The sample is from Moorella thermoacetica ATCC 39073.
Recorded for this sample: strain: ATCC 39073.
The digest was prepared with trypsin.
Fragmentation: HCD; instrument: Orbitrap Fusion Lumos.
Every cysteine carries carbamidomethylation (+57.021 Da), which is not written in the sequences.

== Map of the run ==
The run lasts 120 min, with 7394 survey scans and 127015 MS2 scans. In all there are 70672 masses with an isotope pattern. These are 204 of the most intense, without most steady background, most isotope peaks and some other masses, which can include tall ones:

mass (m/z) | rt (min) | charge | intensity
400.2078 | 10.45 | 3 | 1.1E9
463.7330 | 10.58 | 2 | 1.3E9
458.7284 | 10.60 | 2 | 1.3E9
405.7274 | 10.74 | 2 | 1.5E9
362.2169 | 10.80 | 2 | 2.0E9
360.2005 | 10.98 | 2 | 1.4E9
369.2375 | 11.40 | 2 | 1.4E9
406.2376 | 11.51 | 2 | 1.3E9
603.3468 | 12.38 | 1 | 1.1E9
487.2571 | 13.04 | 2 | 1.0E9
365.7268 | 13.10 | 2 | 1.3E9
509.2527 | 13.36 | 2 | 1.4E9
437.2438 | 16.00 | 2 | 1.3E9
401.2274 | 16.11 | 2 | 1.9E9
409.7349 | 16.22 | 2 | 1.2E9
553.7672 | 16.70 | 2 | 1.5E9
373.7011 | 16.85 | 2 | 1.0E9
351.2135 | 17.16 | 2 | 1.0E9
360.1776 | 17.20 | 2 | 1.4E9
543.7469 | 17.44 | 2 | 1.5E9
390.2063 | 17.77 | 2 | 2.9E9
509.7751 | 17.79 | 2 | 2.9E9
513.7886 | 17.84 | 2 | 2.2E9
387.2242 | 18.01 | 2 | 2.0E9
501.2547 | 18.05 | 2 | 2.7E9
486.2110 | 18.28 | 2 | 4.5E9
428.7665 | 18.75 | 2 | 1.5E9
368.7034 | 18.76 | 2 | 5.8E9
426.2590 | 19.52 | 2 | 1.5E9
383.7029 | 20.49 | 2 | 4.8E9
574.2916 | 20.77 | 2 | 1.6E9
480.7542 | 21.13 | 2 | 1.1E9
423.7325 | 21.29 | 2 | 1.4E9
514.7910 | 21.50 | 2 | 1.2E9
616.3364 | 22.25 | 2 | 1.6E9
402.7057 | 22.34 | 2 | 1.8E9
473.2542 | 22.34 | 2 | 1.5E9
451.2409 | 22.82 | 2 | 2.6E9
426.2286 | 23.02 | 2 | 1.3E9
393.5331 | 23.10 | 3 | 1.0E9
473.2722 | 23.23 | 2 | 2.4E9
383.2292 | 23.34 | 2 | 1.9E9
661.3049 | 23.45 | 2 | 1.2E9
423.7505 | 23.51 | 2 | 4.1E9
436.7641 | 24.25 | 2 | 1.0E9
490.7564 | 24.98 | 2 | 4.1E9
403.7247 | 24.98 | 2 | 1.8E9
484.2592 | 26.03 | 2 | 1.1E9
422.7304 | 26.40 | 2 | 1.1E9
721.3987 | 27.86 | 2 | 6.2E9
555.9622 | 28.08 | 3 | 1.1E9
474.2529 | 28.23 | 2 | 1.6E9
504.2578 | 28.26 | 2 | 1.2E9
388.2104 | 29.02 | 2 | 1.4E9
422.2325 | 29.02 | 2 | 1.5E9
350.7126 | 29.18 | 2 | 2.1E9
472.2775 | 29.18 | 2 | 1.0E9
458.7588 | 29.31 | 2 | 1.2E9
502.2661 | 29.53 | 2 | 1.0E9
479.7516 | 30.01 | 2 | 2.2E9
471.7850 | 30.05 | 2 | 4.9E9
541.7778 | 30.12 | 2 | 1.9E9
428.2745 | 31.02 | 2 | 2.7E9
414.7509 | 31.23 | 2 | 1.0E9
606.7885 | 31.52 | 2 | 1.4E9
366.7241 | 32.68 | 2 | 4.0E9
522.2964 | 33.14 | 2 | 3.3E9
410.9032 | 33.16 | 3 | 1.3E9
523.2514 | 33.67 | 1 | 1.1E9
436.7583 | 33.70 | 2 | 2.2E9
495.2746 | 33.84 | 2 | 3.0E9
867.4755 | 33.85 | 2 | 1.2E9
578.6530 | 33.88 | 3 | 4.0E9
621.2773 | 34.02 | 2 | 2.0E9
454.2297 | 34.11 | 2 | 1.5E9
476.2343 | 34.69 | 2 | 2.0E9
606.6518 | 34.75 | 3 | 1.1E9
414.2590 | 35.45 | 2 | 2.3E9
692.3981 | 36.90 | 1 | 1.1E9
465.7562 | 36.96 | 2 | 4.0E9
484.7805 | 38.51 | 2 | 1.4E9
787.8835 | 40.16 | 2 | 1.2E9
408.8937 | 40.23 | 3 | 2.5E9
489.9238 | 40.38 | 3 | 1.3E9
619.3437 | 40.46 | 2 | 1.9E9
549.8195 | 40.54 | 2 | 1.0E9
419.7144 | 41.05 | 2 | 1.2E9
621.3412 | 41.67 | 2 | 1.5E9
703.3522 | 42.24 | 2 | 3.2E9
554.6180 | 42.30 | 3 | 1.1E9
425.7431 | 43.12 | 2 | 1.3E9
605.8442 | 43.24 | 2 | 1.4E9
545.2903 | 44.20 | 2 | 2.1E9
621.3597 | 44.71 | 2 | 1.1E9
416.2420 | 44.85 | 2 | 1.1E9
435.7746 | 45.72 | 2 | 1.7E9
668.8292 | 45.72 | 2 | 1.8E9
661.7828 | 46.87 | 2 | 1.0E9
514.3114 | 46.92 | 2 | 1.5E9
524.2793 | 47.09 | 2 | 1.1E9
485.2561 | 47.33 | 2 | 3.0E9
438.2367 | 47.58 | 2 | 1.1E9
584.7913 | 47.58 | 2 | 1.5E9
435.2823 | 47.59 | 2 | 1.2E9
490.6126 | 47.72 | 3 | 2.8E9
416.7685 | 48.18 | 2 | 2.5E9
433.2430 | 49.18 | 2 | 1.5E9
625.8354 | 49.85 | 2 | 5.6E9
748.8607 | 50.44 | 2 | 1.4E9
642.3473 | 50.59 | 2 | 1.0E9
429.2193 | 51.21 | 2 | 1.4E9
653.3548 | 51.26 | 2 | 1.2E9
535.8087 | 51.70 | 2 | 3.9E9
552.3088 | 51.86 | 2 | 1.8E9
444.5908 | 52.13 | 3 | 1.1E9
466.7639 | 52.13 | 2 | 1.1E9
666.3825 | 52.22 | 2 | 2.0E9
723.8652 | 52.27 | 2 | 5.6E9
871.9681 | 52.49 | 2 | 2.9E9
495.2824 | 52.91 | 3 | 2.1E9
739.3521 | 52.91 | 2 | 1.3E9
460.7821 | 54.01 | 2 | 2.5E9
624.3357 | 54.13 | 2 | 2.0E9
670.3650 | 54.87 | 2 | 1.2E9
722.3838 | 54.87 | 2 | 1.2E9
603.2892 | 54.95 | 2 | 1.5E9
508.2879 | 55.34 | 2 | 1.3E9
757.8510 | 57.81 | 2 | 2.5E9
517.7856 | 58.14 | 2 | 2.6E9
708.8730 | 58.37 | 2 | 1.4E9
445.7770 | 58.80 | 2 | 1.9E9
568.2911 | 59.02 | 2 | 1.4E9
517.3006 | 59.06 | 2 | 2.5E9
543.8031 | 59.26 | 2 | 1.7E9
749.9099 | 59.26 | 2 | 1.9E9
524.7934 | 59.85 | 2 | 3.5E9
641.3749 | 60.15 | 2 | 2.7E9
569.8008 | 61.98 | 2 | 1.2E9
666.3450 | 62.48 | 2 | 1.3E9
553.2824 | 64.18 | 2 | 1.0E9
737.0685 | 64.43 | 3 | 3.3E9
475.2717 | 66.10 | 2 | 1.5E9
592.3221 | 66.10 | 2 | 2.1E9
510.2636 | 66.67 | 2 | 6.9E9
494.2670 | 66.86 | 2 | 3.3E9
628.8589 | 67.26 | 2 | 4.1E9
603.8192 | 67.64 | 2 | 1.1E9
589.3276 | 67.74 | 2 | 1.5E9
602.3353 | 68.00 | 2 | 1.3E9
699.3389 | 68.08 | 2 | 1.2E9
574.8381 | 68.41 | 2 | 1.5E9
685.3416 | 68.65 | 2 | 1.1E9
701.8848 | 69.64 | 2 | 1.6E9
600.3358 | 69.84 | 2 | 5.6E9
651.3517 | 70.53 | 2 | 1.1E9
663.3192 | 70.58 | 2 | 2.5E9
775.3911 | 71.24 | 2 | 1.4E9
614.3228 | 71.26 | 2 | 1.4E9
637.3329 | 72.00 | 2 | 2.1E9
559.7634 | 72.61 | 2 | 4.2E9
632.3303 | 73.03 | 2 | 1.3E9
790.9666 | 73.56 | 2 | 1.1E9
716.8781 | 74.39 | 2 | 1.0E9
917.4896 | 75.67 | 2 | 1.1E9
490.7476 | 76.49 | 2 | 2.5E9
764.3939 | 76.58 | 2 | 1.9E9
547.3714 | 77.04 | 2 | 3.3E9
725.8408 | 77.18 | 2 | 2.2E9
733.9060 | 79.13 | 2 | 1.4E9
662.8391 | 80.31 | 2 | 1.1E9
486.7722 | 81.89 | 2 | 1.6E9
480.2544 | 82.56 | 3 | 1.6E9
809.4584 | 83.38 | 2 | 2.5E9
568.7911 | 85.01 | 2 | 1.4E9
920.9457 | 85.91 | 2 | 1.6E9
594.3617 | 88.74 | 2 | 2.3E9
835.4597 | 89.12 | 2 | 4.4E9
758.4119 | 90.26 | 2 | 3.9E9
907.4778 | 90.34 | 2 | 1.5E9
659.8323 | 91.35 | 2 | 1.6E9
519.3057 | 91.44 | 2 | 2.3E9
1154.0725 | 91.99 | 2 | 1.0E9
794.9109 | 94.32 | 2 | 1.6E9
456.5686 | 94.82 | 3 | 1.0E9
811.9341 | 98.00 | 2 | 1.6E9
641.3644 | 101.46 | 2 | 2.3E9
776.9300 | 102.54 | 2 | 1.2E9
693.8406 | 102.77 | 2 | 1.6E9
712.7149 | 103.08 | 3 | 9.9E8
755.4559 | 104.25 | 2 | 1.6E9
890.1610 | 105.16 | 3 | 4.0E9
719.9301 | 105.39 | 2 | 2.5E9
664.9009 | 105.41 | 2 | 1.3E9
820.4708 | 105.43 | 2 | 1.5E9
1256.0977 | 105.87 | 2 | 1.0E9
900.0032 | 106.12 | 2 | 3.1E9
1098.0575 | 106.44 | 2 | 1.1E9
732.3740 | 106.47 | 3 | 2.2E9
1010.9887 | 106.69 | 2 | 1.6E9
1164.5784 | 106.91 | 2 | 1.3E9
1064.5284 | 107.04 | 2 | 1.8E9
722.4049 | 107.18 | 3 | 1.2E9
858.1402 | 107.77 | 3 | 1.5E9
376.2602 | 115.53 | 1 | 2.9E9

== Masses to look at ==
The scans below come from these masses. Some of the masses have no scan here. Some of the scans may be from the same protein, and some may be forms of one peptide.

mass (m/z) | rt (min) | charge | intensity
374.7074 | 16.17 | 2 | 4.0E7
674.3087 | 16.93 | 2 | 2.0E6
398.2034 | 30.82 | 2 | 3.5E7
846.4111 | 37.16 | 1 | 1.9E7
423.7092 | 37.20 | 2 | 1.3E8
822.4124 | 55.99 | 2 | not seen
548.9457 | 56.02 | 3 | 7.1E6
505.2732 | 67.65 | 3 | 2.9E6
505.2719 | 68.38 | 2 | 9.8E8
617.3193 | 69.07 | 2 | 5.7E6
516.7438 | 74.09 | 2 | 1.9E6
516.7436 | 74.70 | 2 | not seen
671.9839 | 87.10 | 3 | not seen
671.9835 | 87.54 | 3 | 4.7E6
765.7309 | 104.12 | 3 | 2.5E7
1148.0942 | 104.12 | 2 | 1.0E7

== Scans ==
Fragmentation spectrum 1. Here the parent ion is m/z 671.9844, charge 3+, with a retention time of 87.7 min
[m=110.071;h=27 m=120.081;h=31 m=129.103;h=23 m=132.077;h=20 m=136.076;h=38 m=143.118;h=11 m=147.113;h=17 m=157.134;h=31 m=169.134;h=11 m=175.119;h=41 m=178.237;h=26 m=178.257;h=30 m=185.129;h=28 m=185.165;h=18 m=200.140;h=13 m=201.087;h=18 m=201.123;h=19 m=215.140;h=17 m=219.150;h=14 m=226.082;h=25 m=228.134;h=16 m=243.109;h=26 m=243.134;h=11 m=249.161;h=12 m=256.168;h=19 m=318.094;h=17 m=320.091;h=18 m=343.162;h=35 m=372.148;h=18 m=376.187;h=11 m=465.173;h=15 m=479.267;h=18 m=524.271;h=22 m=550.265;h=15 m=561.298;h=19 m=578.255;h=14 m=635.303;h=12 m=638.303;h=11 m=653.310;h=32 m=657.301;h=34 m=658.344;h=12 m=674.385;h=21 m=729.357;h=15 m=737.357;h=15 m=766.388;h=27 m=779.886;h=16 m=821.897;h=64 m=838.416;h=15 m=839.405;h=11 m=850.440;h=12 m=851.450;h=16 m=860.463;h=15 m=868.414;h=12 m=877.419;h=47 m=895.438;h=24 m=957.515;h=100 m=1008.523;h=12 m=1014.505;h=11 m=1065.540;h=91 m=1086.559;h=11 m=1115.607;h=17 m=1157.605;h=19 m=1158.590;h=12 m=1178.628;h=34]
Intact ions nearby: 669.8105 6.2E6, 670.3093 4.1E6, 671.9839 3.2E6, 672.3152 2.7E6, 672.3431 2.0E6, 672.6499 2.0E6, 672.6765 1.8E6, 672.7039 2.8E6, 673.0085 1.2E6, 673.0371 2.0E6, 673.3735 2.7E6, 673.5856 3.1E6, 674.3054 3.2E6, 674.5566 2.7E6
Proposed peptides:
* NQEPDDHLGLELEFMAR - near certain, 99%
Protein: Cytoplasmic chaperone TorD (Moth_1379, Q2RIP7)
Peak labels: 1065.540 (y9+); 821.897 (y14++); 877.419 (y7-H2O+); 175.119 (y1+); 1178.628 (y10+); 653.310 (y5+); 120.081 (Imm-F); 766.388 (y6+); 110.071 (Imm-H); 243.109 (b2+); 226.082 (b2-NH3+); 895.438 (y7+); 524.271 (y4+); 372.148 (b3+); 465.173 (int. PDDH); 578.255 (int. PDDHL); 1008.523 (y8+); 635.303 (y5-H2O+); 658.344 (y11++)

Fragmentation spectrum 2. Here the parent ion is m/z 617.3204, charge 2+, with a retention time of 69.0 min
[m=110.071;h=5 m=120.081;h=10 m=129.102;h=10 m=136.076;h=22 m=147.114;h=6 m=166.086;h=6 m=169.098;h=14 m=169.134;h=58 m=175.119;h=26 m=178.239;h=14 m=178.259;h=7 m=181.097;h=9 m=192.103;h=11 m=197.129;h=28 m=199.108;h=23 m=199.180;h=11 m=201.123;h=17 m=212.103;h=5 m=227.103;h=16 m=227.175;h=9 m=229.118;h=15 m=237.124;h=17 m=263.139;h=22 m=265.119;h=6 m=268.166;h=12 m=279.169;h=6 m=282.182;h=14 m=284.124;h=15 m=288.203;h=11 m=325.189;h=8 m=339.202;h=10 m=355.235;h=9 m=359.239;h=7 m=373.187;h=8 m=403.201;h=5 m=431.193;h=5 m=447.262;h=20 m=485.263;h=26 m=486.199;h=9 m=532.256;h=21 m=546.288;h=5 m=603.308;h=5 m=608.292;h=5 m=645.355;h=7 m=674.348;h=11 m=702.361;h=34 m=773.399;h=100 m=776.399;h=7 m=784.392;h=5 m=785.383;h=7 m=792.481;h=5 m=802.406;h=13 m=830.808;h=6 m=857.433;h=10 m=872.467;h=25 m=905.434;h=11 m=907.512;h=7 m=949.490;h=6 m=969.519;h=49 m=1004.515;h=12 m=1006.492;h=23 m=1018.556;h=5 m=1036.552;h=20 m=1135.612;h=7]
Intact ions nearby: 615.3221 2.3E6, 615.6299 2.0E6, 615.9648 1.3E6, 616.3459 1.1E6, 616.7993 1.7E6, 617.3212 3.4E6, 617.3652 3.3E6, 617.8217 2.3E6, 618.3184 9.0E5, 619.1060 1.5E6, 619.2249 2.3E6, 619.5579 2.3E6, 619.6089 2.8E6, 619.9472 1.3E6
Proposed peptides:
* VEVEMVLEER via the M+1 peak - very likely, 85%
Protein: Cytoplasmic chaperone TorD (Moth_1379, Q2RIP7)
Peak labels: 175.119 (y1+); 201.123 (a2+); 229.118 (b2+); 1004.515 (y8+); 905.434 (y7+); 776.399 (y6+); 645.355 (y5+); 546.288 (y4+); 608.292 (p-NH3++)

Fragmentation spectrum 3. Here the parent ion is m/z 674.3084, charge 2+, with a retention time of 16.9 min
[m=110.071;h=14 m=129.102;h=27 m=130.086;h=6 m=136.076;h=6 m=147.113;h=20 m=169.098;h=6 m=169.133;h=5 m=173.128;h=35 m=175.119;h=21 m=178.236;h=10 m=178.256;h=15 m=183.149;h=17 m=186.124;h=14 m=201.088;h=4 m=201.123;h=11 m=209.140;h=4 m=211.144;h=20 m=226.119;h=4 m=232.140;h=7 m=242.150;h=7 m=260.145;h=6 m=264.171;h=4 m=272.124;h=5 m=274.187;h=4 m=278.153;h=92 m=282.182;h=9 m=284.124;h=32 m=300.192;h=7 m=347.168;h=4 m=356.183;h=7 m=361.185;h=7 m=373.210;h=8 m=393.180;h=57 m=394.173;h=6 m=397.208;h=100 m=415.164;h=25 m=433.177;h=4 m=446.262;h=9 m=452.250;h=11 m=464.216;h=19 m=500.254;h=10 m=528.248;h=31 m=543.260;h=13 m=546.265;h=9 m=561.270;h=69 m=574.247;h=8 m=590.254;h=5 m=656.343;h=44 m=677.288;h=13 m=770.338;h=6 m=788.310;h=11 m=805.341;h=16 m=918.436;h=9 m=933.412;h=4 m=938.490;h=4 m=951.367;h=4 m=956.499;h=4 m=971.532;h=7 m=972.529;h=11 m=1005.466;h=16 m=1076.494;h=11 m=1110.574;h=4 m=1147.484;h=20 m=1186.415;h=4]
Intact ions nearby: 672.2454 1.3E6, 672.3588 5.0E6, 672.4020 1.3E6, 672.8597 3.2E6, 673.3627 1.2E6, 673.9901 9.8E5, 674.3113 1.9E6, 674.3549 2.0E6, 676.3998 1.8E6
Proposed peptides:
* EAAASIQSGGDADR - very likely, 90%
Protein: Cytoplasmic chaperone TorD (Moth_1379, Q2RIP7)
Peak labels: 175.119 (y1+); 1005.466 (y10+); 805.341 (y8+); 677.288 (y7+); 788.310 (y8-NH3+); 1076.494 (y11+); 918.436 (y9+); 361.185 (y3+); 394.173 (y8-H2O++); 590.254 (y6+); 272.124 (b3+); 201.088 (b2+)

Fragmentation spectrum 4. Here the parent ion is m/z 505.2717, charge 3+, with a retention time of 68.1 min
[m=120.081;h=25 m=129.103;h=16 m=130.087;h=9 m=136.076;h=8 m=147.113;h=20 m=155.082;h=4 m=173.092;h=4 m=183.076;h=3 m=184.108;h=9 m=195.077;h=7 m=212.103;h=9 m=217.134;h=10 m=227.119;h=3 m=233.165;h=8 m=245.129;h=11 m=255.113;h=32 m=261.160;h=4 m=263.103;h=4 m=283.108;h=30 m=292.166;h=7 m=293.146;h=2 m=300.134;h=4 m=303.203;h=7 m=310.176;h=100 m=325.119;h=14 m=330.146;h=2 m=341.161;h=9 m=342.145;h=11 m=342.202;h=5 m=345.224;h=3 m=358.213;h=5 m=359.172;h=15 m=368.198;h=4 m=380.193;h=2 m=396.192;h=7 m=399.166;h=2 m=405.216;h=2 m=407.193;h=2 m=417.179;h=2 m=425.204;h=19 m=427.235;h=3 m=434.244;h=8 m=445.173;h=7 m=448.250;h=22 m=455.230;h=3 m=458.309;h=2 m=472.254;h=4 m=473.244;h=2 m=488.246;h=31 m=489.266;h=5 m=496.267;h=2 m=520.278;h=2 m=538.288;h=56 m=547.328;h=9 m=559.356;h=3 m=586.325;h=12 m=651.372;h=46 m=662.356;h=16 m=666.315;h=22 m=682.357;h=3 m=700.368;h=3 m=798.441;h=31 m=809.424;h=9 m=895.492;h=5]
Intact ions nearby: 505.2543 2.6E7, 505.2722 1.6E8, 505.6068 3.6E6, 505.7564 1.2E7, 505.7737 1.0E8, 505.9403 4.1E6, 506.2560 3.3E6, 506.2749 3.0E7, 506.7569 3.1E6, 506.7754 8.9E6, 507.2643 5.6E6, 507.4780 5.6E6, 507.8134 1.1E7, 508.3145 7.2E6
Proposed peptides:
* EHLLFGEETLAVR - likely, 65%
Protein: Cytoplasmic chaperone TorD (Moth_1379, Q2RIP7), if the peptide is right
Peak labels: 120.081 (Imm-F); 345.224 (y3+); 559.356 (y5+); 458.309 (y4+); 380.193 (b3+)
Probably co-isolated: NPFILDYK, 2+, precursor 505.27. Ions: 147.113 (y1+); 212.103 (b2+); 310.176 (y2+); 359.172 (b3+); 425.204 (y3+); 472.254 (b4+); 538.288 (y4+); 651.372 (y5+); 700.368 (b6+); 798.441 (y6+); 895.492 (y7+)

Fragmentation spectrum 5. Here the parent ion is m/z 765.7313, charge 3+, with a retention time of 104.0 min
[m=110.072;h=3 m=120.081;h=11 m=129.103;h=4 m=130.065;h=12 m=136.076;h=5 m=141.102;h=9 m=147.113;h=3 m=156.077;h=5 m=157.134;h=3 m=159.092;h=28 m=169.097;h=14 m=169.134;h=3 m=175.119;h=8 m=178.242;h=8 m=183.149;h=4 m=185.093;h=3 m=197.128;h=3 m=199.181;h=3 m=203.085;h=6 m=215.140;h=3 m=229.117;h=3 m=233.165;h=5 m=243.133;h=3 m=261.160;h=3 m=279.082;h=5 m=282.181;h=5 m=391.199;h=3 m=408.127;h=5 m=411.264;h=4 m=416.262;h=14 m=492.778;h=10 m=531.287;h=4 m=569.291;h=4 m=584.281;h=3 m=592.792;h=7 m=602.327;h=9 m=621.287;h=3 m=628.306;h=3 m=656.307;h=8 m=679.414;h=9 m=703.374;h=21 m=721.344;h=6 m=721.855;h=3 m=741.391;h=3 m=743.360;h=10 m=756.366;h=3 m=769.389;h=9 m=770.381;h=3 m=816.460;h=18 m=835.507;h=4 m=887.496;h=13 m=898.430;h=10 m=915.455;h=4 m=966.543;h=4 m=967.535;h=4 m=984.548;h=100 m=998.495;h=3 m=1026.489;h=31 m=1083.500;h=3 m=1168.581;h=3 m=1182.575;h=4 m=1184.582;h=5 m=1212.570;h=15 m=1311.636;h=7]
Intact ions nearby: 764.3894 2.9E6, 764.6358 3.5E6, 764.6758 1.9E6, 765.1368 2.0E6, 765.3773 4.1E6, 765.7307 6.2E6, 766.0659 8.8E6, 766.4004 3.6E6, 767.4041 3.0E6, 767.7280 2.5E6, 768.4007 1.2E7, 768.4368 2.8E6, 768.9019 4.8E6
Proposed peptides:
* FLEEHLEQWVPALTADIQR - near certain, 99%
Protein: Cytoplasmic chaperone TorD (Moth_1379, Q2RIP7)
Peak labels: 984.548 (y9+); 1026.489 (b8+); 159.092 (Imm-W); 703.374 (y6+); 816.460 (y7+); 1212.570 (b9+); 169.097 (int. PA); 416.262 (y3+); 887.496 (y8+); 120.081 (Imm-F); 492.778 (y9++); 898.430 (b7+); 769.389 (b6+); 602.327 (y5+); 141.102 (int. PA-CO); 175.119 (y1+); 656.307 (b5+); 1311.636 (b10+); 1184.582 (a9+); 233.165 (a2+); 282.181 (int. PAL); 531.287 (y4+); 569.291 (int. PALTAD); 966.543 (y9-H2O+); 110.072 (Imm-H); 169.134 (int. VP-CO); 197.128 (int. VP); 628.306 (a5+); 215.140 (int. LT); 998.495 (a8+); 261.160 (b2+); 229.117 (int. DI); 741.391 (a6+); 243.133 (int. LE)

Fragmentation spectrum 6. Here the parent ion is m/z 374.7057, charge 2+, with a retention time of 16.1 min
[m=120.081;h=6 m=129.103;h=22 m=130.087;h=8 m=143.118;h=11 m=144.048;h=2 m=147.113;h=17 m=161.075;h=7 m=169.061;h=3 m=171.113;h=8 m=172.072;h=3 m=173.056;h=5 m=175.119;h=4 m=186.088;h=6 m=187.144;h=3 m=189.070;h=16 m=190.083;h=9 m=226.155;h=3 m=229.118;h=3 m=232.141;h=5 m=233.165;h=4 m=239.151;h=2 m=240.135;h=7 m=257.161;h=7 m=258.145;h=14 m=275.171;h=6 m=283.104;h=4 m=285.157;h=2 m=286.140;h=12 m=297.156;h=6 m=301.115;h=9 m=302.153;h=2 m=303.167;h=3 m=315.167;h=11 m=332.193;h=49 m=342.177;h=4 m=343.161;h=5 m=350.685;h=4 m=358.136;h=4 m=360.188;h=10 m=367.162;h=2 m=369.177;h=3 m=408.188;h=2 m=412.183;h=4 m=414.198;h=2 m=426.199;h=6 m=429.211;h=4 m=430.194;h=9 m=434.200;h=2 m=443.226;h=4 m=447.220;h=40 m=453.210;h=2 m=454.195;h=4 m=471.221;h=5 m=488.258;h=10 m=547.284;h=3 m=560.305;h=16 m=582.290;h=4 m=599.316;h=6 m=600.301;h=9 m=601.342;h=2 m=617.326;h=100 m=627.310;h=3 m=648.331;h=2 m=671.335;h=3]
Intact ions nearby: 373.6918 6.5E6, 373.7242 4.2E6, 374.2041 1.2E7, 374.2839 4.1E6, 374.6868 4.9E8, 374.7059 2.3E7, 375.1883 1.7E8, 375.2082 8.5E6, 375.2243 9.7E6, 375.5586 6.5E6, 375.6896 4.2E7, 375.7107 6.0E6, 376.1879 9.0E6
Proposed peptides:
* FLAGQGR - toss-up, 45%
* VTLSDGR via the M+1 peak - long shot, 25%
Protein: Cytoplasmic chaperone TorD (Moth_1379, Q2RIP7), if the peptide is right
Peak labels for the leading candidate: 332.193 (b3+); 488.258 (y5+); 120.081 (Imm-F); 232.141 (y2+); 175.119 (y1+); 233.165 (a2+); 601.342 (y6+)
Probably co-isolated: MGLDGQK, 2+, precursor 374.69. Ions: 147.113 (y1+); 189.070 (b2+); 275.171 (y2+); 302.153 (b3+); 447.220 (y4+); 560.305 (y5+); 617.326 (y6+)

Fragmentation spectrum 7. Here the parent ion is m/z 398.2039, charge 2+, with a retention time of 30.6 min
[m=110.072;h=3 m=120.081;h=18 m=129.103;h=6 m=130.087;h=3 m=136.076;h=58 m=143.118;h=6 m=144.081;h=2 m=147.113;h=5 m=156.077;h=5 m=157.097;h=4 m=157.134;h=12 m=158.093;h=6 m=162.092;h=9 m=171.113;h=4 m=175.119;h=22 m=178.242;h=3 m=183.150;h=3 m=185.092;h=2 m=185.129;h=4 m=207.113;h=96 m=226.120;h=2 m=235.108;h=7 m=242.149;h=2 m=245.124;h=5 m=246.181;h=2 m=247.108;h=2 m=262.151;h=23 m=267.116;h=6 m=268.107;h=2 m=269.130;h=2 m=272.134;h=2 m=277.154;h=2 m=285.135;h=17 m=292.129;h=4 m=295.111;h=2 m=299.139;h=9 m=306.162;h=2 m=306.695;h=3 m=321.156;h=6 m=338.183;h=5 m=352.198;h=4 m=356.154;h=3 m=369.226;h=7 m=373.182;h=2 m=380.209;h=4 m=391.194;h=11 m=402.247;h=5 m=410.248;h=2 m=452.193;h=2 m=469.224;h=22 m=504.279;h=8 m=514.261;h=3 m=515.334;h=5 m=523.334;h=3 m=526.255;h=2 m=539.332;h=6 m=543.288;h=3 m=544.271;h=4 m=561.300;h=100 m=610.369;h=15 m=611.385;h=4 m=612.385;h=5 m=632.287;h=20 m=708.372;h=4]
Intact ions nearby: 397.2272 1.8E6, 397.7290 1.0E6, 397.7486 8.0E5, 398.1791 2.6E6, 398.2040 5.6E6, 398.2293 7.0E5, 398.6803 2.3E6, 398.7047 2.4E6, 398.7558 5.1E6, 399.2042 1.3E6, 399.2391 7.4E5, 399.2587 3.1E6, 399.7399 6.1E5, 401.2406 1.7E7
Proposed peptides:
* SFGLESR - near certain, 99%
Protein: Cytoplasmic chaperone TorD (Moth_1379, Q2RIP7)
Peak labels: 561.300 (y5+); 207.113 (a2+); 262.151 (y2+); 175.119 (y1+); 120.081 (Imm-F); 391.194 (y3+); 504.279 (y4+); 235.108 (b2+); 158.093 (y1-NH3+); 143.118 (int. GL-CO); 245.124 (y2-NH3+); 292.129 (b3+); 544.271 (y5-NH3+); 171.113 (int. GL); 708.372 (y6+); 543.288 (y5-H2O+); 373.182 (y3-H2O+)

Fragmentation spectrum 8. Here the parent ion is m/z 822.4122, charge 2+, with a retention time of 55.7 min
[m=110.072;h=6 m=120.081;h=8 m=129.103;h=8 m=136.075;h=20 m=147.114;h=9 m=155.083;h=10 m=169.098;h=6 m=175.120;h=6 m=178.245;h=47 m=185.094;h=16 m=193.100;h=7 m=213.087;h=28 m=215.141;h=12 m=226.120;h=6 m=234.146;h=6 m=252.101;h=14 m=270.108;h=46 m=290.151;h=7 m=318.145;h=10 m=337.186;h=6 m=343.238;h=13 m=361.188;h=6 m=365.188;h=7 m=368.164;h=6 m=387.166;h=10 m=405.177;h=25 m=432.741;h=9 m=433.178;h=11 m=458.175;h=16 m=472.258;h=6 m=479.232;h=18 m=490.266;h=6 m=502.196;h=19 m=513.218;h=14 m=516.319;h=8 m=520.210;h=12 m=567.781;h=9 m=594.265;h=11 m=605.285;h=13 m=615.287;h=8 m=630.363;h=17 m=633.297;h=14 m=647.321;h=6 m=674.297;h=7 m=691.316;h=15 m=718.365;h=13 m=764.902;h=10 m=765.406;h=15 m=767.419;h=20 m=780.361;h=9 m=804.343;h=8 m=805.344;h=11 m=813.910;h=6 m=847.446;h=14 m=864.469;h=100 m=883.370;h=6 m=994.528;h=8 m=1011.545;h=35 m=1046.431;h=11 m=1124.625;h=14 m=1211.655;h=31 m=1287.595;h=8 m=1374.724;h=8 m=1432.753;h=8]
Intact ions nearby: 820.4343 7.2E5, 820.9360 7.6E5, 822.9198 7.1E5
Proposed peptides:
* DPGYSIFPHNQQLK - near certain, 99%
Protein: Uncharacterized protein (Maut_02816, A0A1D7XEE5, Neomoorella thermoacetica)
Peak labels: 864.469 (y7+); 270.108 (b3+); 1011.545 (y8+); 1211.655 (y10+); 213.087 (b2+); 405.177 (a4+); 136.075 (Imm-Y); 767.419 (y6+); 502.196 (b5-H2O+); 630.363 (y5+); 185.094 (a2+); 765.406 (y13++ isotope); 252.101 (b3-H2O+); 847.446 (y7-NH3+); 1124.625 (y9+); 633.297 (b6+); 605.285 (int. PHNQQ); 718.365 (int. PHNQQL); 520.210 (b5+); 433.178 (b4+); 764.902 (y13++); 155.083 (int. PG); 318.145 (int. PGY); 780.361 (b7+); 432.741 (y7++); 147.114 (y1+); 615.287 (b6-H2O+); 120.081 (Imm-F); 516.319 (y4+); 994.528 (y8-NH3+); 1374.724 (y11+); 129.103 (y1-H2O+); 813.910 (p-NH3++); 110.072 (Imm-H)

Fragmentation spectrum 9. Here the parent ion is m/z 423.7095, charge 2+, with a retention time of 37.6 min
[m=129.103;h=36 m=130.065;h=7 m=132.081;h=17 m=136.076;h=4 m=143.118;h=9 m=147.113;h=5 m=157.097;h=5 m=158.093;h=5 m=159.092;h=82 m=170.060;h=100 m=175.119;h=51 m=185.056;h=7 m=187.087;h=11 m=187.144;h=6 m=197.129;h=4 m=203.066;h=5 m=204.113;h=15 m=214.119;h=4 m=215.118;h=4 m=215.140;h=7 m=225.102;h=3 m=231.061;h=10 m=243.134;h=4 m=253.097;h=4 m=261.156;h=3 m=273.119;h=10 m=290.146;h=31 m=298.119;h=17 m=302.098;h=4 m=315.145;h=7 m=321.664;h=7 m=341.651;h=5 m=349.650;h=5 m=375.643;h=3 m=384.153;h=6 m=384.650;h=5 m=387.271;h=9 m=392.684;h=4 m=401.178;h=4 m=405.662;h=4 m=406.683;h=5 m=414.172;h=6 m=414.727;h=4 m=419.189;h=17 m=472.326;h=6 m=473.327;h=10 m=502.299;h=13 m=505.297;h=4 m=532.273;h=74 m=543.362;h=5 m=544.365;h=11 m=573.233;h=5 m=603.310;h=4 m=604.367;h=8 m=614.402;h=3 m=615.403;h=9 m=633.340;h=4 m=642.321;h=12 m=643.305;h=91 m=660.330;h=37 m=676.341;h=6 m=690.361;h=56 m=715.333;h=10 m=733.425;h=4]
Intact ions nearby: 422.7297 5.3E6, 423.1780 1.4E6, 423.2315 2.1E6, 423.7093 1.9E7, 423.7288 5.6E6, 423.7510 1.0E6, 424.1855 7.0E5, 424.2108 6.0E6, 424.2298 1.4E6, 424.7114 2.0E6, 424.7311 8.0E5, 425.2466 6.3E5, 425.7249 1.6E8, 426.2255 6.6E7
Proposed peptides:
* WGLAEDR - likely, 65%
* GWLAEDR - long shot, 5%
* GWALEDR - long shot, 5%
Peak labels for the leading candidate: 643.305 (y6-NH3+); 159.092 (Imm-W); 175.119 (y1+); 660.330 (y6+); 290.146 (y2+); 419.189 (y3+); 642.321 (y6-H2O+); 273.119 (y2-NH3+); 321.664 (y6-H2O++); 158.093 (y1-NH3+); 401.178 (y3-H2O+); 603.310 (y5+)
Probably co-isolated: GVGMDIVR, 2+, precursor 423.73. Ions: 157.097 (b2+); 214.119 (b3+); 387.271 (y3+); 502.299 (y4+); 633.340 (y5+); 690.361 (y6+)

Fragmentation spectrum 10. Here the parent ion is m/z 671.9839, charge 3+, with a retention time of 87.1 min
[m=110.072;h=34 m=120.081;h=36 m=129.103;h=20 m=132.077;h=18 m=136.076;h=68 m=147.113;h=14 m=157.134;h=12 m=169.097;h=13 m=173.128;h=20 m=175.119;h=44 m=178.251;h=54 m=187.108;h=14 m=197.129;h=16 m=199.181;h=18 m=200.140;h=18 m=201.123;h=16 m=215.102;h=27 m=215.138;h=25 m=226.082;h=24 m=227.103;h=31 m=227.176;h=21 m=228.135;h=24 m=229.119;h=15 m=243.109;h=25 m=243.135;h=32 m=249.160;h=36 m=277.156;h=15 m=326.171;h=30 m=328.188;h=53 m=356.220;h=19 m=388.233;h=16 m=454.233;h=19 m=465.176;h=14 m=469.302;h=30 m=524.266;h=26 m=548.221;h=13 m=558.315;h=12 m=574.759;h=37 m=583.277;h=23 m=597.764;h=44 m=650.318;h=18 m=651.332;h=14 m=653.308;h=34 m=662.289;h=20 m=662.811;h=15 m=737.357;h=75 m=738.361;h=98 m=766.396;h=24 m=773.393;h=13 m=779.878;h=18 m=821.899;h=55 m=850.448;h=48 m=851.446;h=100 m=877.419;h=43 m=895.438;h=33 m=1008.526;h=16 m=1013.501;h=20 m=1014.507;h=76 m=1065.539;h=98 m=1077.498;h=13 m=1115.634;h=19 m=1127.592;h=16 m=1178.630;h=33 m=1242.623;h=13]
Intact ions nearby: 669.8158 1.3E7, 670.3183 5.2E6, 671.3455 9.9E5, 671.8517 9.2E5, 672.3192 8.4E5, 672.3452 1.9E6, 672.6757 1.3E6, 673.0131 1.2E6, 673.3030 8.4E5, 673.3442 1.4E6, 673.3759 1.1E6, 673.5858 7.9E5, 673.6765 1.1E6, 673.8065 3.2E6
Same precursor as scan 1. The peaks in common include that scan's y4+, y5+, y6+, y7+, y8+, y9+, y10+ and y14++.
Proposed peptides:
* NQEPDDHLGLELEFMAR - near certain, 99%
Protein: Cytoplasmic chaperone TorD (Moth_1379, Q2RIP7)
Peak labels: 1065.539 (y9+); 821.899 (y14++); 175.119 (y1+); 877.419 (y7-H2O+); 120.081 (Imm-F); 110.072 (Imm-H); 653.308 (y5+); 1178.630 (y10+); 895.438 (y7+); 524.266 (y4+); 243.109 (b2+); 766.396 (y6+); 226.082 (b2-NH3+); 356.220 (int. LEL); 1008.526 (y8+); 465.176 (int. PDDH)

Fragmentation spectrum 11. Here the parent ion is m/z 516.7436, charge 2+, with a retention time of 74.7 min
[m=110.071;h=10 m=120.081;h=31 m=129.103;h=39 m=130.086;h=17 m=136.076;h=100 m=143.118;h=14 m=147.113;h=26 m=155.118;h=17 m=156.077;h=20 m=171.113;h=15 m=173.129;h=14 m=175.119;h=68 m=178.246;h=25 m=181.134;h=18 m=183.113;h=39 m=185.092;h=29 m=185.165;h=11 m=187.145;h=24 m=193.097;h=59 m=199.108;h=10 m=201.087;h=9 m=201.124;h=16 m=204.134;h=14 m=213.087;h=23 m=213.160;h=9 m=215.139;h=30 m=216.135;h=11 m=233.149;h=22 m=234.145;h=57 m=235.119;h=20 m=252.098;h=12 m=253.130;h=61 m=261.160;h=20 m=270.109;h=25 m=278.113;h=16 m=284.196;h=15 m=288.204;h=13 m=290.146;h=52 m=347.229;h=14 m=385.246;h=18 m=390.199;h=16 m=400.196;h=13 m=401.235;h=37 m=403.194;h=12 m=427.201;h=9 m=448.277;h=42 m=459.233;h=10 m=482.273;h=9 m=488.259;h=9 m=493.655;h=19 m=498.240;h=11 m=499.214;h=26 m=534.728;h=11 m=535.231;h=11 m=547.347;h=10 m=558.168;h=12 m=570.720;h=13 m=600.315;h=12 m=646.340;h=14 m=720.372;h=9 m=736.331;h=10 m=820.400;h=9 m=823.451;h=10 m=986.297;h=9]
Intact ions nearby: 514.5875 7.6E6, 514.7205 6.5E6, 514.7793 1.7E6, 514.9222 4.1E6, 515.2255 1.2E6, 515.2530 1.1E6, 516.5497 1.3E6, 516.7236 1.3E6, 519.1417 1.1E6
Relative to scan 8, the neutral mass is about 611.34 Da lighter. The peaks in common include that scan's b2+ and b3+. Moved by the same mass, divided by the ion's charge: scan 8's y6+ to 156.077 (y1+ here), y7+ to 253.130 (y2+ here), y10+ to 600.315 (y5+ here), y13++ to 459.233 (y8++ here).
Proposed peptides:
* DPGYSIFPH - near certain, 99%
Protein: Uncharacterized protein (Maut_02816, A0A1D7XEE5, Neomoorella thermoacetica)
Peak labels: 136.076 (Imm-Y); 253.130 (y2+); 120.081 (Imm-F); 185.092 (a2+); 270.109 (b3+); 213.087 (b2+); 235.119 (y2-H2O+); 156.077 (y1+); 400.196 (y3+); 600.315 (y5+); 252.098 (b3-H2O+); 459.233 (y8++); 110.071 (Imm-H); 820.400 (y7+)

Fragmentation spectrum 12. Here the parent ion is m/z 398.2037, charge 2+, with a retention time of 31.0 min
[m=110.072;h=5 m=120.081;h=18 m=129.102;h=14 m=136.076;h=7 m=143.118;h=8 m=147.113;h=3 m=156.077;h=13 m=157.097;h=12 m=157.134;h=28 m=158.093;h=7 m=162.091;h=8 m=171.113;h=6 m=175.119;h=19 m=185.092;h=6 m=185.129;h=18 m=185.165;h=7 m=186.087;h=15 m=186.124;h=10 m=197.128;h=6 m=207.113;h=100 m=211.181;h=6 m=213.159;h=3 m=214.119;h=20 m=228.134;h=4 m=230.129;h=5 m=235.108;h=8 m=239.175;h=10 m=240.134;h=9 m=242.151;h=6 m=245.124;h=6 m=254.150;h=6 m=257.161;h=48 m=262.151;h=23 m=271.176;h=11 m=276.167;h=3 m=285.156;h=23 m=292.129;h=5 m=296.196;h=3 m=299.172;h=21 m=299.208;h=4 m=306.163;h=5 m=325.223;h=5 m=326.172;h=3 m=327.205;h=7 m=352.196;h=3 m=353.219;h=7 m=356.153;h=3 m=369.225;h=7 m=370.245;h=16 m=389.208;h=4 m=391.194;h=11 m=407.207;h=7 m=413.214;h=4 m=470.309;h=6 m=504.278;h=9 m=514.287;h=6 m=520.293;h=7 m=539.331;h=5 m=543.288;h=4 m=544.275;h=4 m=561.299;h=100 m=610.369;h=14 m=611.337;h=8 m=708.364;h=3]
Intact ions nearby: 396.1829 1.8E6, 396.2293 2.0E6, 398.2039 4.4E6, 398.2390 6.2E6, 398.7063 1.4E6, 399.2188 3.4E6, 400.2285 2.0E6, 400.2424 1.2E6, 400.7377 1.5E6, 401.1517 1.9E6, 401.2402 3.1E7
The same precursor as scan 7 and at about the same time. Recurring here: that scan's b2+, b3+, y1+, y2+, y3+, y4+, y5+ and y6+.
Proposed peptides:
* SFGLESR - near certain, 99%
Protein: Cytoplasmic chaperone TorD (Moth_1379, Q2RIP7)
Peak labels: 207.113 (a2+); 561.299 (y5+); 262.151 (y2+); 175.119 (y1+); 120.081 (Imm-F); 391.194 (y3+); 504.278 (y4+); 143.118 (int. GL-CO); 235.108 (b2+); 158.093 (y1-NH3+); 171.113 (int. GL); 245.124 (y2-NH3+); 292.129 (b3+); 544.275 (y5-NH3+); 543.288 (y5-H2O+); 708.364 (y6+)

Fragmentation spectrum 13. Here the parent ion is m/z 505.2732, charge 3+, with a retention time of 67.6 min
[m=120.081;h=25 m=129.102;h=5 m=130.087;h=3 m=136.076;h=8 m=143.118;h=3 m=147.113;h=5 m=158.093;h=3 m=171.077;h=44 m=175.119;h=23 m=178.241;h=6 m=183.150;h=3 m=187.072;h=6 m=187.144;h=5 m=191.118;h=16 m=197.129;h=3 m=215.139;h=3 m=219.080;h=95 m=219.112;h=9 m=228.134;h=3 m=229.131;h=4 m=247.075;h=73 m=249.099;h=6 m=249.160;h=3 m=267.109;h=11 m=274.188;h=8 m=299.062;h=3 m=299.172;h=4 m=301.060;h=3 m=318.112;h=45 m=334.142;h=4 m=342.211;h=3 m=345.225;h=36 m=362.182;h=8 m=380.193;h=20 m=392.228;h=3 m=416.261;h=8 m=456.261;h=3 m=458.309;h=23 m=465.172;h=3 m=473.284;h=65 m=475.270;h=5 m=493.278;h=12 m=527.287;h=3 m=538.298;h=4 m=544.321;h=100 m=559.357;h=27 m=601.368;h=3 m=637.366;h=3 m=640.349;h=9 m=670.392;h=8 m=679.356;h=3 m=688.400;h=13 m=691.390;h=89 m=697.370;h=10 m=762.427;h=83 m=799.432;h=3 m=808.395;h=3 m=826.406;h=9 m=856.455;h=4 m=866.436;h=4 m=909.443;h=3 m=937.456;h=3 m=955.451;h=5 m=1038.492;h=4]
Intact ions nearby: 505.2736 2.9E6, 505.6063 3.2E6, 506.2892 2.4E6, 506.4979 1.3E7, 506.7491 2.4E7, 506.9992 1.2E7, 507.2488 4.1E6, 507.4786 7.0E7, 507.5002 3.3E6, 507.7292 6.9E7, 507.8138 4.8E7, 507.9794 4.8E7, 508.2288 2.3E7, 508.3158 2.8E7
Proposed peptides:
* EHLLFGEETLAVR - near certain, 99%
Protein: Cytoplasmic chaperone TorD (Moth_1379, Q2RIP7)
Peak labels: 345.225 (y3+); 559.357 (y5+); 120.081 (Imm-F); 175.119 (y1+); 458.309 (y4+); 380.193 (b3+); 688.400 (y6+); 493.278 (b4+); 267.109 (b2+); 697.370 (b6+); 826.406 (b7+); 640.349 (b5+); 670.392 (y6-H2O+); 274.188 (y2+); 362.182 (b3-H2O+); 249.099 (b2-H2O+); 955.451 (b8+); 475.270 (b4-H2O+); 856.455 (y8-H2O+); 334.142 (int. FGE); 1038.492 (b9-H2O+); 158.093 (y1-NH3+); 799.432 (y7-H2O+); 679.356 (b6-H2O+); 808.395 (b7-H2O+)

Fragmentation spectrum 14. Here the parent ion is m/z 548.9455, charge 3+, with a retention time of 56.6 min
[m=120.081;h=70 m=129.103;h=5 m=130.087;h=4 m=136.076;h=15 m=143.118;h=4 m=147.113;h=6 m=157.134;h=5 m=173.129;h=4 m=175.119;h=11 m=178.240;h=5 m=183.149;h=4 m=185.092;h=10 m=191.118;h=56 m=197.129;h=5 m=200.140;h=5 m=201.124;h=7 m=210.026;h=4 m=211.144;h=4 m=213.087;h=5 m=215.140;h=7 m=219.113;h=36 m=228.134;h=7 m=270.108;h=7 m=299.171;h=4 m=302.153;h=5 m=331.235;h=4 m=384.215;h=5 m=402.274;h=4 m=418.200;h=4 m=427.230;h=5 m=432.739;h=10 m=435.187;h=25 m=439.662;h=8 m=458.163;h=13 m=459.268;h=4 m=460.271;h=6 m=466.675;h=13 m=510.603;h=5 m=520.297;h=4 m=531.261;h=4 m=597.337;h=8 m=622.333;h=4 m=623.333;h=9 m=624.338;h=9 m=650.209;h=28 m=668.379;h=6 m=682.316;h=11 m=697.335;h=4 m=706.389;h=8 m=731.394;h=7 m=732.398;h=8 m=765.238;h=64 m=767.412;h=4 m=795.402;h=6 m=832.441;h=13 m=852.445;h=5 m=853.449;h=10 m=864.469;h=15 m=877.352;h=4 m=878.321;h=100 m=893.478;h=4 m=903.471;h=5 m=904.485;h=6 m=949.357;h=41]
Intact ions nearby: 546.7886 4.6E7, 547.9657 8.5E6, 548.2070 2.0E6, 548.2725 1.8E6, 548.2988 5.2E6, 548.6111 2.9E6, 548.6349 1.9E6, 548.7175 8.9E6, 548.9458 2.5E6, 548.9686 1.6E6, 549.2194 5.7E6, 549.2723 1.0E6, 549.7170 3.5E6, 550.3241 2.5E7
Proposed peptides:
* DPGYSIFPHNQQLK via the M+1 peak - toss-up, 55%
Protein: Uncharacterized protein (Maut_02816, A0A1D7XEE5, Neomoorella thermoacetica), if the peptide is right
Peak labels: 120.081 (Imm-F); 136.076 (Imm-Y); 864.469 (y7+); 432.739 (y7++); 185.092 (a2+); 270.108 (b3+); 147.113 (y1+); 129.103 (y1-H2O+); 384.215 (y6++); 213.087 (b2+); 767.412 (y6+); 130.087 (y1-NH3+)

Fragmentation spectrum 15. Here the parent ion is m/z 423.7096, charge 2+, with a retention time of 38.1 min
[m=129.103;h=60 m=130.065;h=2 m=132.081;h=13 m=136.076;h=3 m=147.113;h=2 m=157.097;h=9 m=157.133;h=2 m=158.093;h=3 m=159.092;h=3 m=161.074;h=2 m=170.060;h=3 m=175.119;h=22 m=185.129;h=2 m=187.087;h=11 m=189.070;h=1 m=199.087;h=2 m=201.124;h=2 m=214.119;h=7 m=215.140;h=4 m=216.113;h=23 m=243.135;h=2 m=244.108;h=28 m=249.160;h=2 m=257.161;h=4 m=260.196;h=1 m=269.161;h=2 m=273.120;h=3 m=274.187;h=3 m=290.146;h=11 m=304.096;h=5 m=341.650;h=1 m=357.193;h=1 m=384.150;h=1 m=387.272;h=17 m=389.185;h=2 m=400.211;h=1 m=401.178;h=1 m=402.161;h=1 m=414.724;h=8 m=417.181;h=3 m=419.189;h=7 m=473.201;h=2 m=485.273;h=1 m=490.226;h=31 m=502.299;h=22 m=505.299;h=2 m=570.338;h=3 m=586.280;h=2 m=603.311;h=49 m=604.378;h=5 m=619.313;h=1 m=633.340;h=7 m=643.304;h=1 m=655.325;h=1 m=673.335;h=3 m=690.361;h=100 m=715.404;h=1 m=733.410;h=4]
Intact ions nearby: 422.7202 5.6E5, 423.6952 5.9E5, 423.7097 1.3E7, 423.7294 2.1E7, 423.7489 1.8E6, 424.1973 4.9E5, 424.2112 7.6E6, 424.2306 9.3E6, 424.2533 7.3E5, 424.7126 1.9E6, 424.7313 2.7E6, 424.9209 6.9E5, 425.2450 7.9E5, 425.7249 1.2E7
Proposed peptides:
* GWLAEDR - near certain, 99%
Protein: Cytoplasmic chaperone TorD (Moth_1379, Q2RIP7)
Peak labels: 603.311 (y5+); 490.226 (y4+); 244.108 (b2+); 216.113 (a2+); 175.119 (y1+); 290.146 (y2+); 419.189 (y3+); 273.120 (y2-NH3+); 159.092 (Imm-W); 158.093 (y1-NH3+); 586.280 (y5-NH3+); 473.201 (y4-NH3+); 357.193 (b3+); 402.161 (y3-NH3+); 401.178 (y3-H2O+)
Probably co-isolated: GVGMDIVR, 2+, precursor 423.73. Ions: 157.097 (b2+); 214.119 (b3+); 274.187 (y2+); 387.272 (y3+); 502.299 (y4+); 633.340 (y5+); 690.361 (y6+)

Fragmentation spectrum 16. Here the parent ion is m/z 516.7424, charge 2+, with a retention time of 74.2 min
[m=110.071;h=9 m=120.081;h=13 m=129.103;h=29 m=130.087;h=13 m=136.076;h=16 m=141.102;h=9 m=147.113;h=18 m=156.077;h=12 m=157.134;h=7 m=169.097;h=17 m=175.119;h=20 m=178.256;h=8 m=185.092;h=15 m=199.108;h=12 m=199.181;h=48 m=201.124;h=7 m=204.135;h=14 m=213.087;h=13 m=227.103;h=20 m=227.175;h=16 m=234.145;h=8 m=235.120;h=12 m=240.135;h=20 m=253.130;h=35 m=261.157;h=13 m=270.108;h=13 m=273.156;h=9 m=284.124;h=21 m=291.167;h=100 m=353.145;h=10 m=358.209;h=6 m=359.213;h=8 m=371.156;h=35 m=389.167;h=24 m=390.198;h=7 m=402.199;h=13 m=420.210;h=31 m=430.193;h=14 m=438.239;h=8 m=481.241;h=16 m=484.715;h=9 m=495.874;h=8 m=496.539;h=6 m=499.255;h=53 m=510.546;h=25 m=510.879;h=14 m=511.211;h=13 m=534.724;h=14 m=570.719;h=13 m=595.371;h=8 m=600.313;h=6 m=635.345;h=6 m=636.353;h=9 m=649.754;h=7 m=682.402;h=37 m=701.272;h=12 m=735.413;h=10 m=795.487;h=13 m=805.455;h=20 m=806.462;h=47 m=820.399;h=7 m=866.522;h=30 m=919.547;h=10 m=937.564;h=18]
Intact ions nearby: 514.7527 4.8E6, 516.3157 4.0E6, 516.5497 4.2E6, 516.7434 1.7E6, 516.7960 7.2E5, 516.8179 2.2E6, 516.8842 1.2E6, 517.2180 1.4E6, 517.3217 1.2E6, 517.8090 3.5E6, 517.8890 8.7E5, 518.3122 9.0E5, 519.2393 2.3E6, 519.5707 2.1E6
The same precursor as scan 11. Shared peaks include scan 11's b2+, b3+, y1+, y2+, y5+ and y7+.
Proposed peptides:
* DPGYSIFPH - likely, 75%
Protein: Uncharacterized protein (Maut_02816, A0A1D7XEE5, Neomoorella thermoacetica), if the peptide is right
Peak labels: 253.130 (y2+); 136.076 (Imm-Y); 185.092 (a2+); 213.087 (b2+); 270.108 (b3+); 120.081 (Imm-F); 156.077 (y1+); 235.120 (y2-H2O+); 110.071 (Imm-H); 820.399 (y7+); 600.313 (y5+)

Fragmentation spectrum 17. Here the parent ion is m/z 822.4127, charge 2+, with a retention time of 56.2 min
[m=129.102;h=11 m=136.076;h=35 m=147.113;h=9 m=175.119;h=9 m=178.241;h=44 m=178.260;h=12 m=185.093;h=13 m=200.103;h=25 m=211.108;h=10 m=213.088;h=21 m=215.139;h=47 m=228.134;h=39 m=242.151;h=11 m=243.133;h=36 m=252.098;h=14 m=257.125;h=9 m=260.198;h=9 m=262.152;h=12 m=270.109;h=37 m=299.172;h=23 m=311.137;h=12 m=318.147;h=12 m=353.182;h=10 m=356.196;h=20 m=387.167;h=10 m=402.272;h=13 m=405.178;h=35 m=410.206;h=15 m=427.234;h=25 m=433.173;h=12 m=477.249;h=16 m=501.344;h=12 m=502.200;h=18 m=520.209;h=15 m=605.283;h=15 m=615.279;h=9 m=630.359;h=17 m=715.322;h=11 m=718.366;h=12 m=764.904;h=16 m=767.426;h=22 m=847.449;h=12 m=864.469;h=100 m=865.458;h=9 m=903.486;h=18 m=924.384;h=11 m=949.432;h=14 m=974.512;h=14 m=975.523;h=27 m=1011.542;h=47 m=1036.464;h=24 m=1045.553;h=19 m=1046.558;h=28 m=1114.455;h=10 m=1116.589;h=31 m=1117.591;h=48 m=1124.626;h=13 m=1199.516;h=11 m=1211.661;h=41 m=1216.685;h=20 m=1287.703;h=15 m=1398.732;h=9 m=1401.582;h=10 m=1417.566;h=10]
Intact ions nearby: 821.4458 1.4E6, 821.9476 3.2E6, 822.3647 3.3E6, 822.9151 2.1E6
Same precursor as scan 8. The peaks in common include that scan's y1+, y5+, y6+, y7+, y8+, y9+, y10+ and y13++.
Proposed peptides:
* DPGYSIFPHNQQLK - near certain, 99%
Protein: Uncharacterized protein (Maut_02816, A0A1D7XEE5, Neomoorella thermoacetica)
Peak labels: 864.469 (y7+); 1011.542 (y8+); 1211.661 (y10+); 270.109 (b3+); 136.076 (Imm-Y); 405.178 (a4+); 767.426 (y6+); 213.088 (b2+); 502.200 (b5-H2O+); 630.359 (y5+); 764.904 (y13++); 520.209 (b5+); 605.283 (int. PHNQQ); 252.098 (b3-H2O+); 1124.626 (y9+); 185.093 (a2+); 718.366 (int. PHNQQL); 847.449 (y7-NH3+); 318.147 (int. PGY); 433.173 (b4+); 129.102 (y1-H2O+); 260.198 (y2+); 147.113 (y1+); 615.279 (b6-H2O+)
Probably co-isolated: VQQAVAAAATDDVAALK, 2+, precursor 821.44. Ions: 228.134 (b2+); 356.196 (b3+); 402.272 (y4+); 427.234 (b4+); 501.344 (y5+); 903.486 (y9+); 1045.553 (y11+); 1116.589 (y12+)

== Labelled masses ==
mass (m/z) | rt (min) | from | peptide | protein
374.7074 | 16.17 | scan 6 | FLAGQGR (only a guess) | Cytoplasmic chaperone TorD (Q2RIP7), if the peptide is right
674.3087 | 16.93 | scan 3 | EAAASIQSGGDADR | Cytoplasmic chaperone TorD (Q2RIP7)
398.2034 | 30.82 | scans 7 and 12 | SFGLESR | Cytoplasmic chaperone TorD (Q2RIP7)
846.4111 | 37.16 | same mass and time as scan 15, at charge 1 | GWLAEDR | Cytoplasmic chaperone TorD (Q2RIP7)
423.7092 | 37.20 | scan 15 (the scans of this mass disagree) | GWLAEDR | Cytoplasmic chaperone TorD (Q2RIP7)
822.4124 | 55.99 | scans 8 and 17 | DPGYSIFPHNQQLK | Uncharacterized protein (A0A1D7XEE5)
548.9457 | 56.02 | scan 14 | DPGYSIFPHNQQLK via the M+1 peak (uncertain) | Uncharacterized protein (A0A1D7XEE5), if the peptide is right
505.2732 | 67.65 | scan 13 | EHLLFGEETLAVR | Cytoplasmic chaperone TorD (Q2RIP7)
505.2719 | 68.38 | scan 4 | EHLLFGEETLAVR (uncertain) | Cytoplasmic chaperone TorD (Q2RIP7), if the peptide is right
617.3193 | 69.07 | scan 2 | VEVEMVLEER via the M+1 peak | Cytoplasmic chaperone TorD (Q2RIP7)
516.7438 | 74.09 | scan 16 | DPGYSIFPH (uncertain) | Uncharacterized protein (A0A1D7XEE5), if the peptide is right
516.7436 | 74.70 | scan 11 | DPGYSIFPH | Uncharacterized protein (A0A1D7XEE5)
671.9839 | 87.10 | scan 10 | NQEPDDHLGLELEFMAR | Cytoplasmic chaperone TorD (Q2RIP7)
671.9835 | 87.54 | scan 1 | NQEPDDHLGLELEFMAR | Cytoplasmic chaperone TorD (Q2RIP7)
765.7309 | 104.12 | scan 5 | FLEEHLEQWVPALTADIQR | Cytoplasmic chaperone TorD (Q2RIP7)
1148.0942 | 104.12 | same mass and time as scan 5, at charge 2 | FLEEHLEQWVPALTADIQR | Cytoplasmic chaperone TorD (Q2RIP7)

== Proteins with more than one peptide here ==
- Scans 1, 2, 3, 5, 7, 10, 12, 13 and 15: 7 peptides of Cytoplasmic chaperone TorD (Moth_1379, Q2RIP7). These scans cover residues 106-118, 123-129, 132-148, 152-165, 173-191 and 207-223 of its 226 residues. Scans 4 and 6 may belong here too.
- Scans 8, 11 and 17: 2 peptides of Uncharacterized protein (Maut_02816, A0A1D7XEE5, Neomoorella thermoacetica). These scans cover residues 25-38 of its 38 residues. Scans 14 and 16 may belong here too.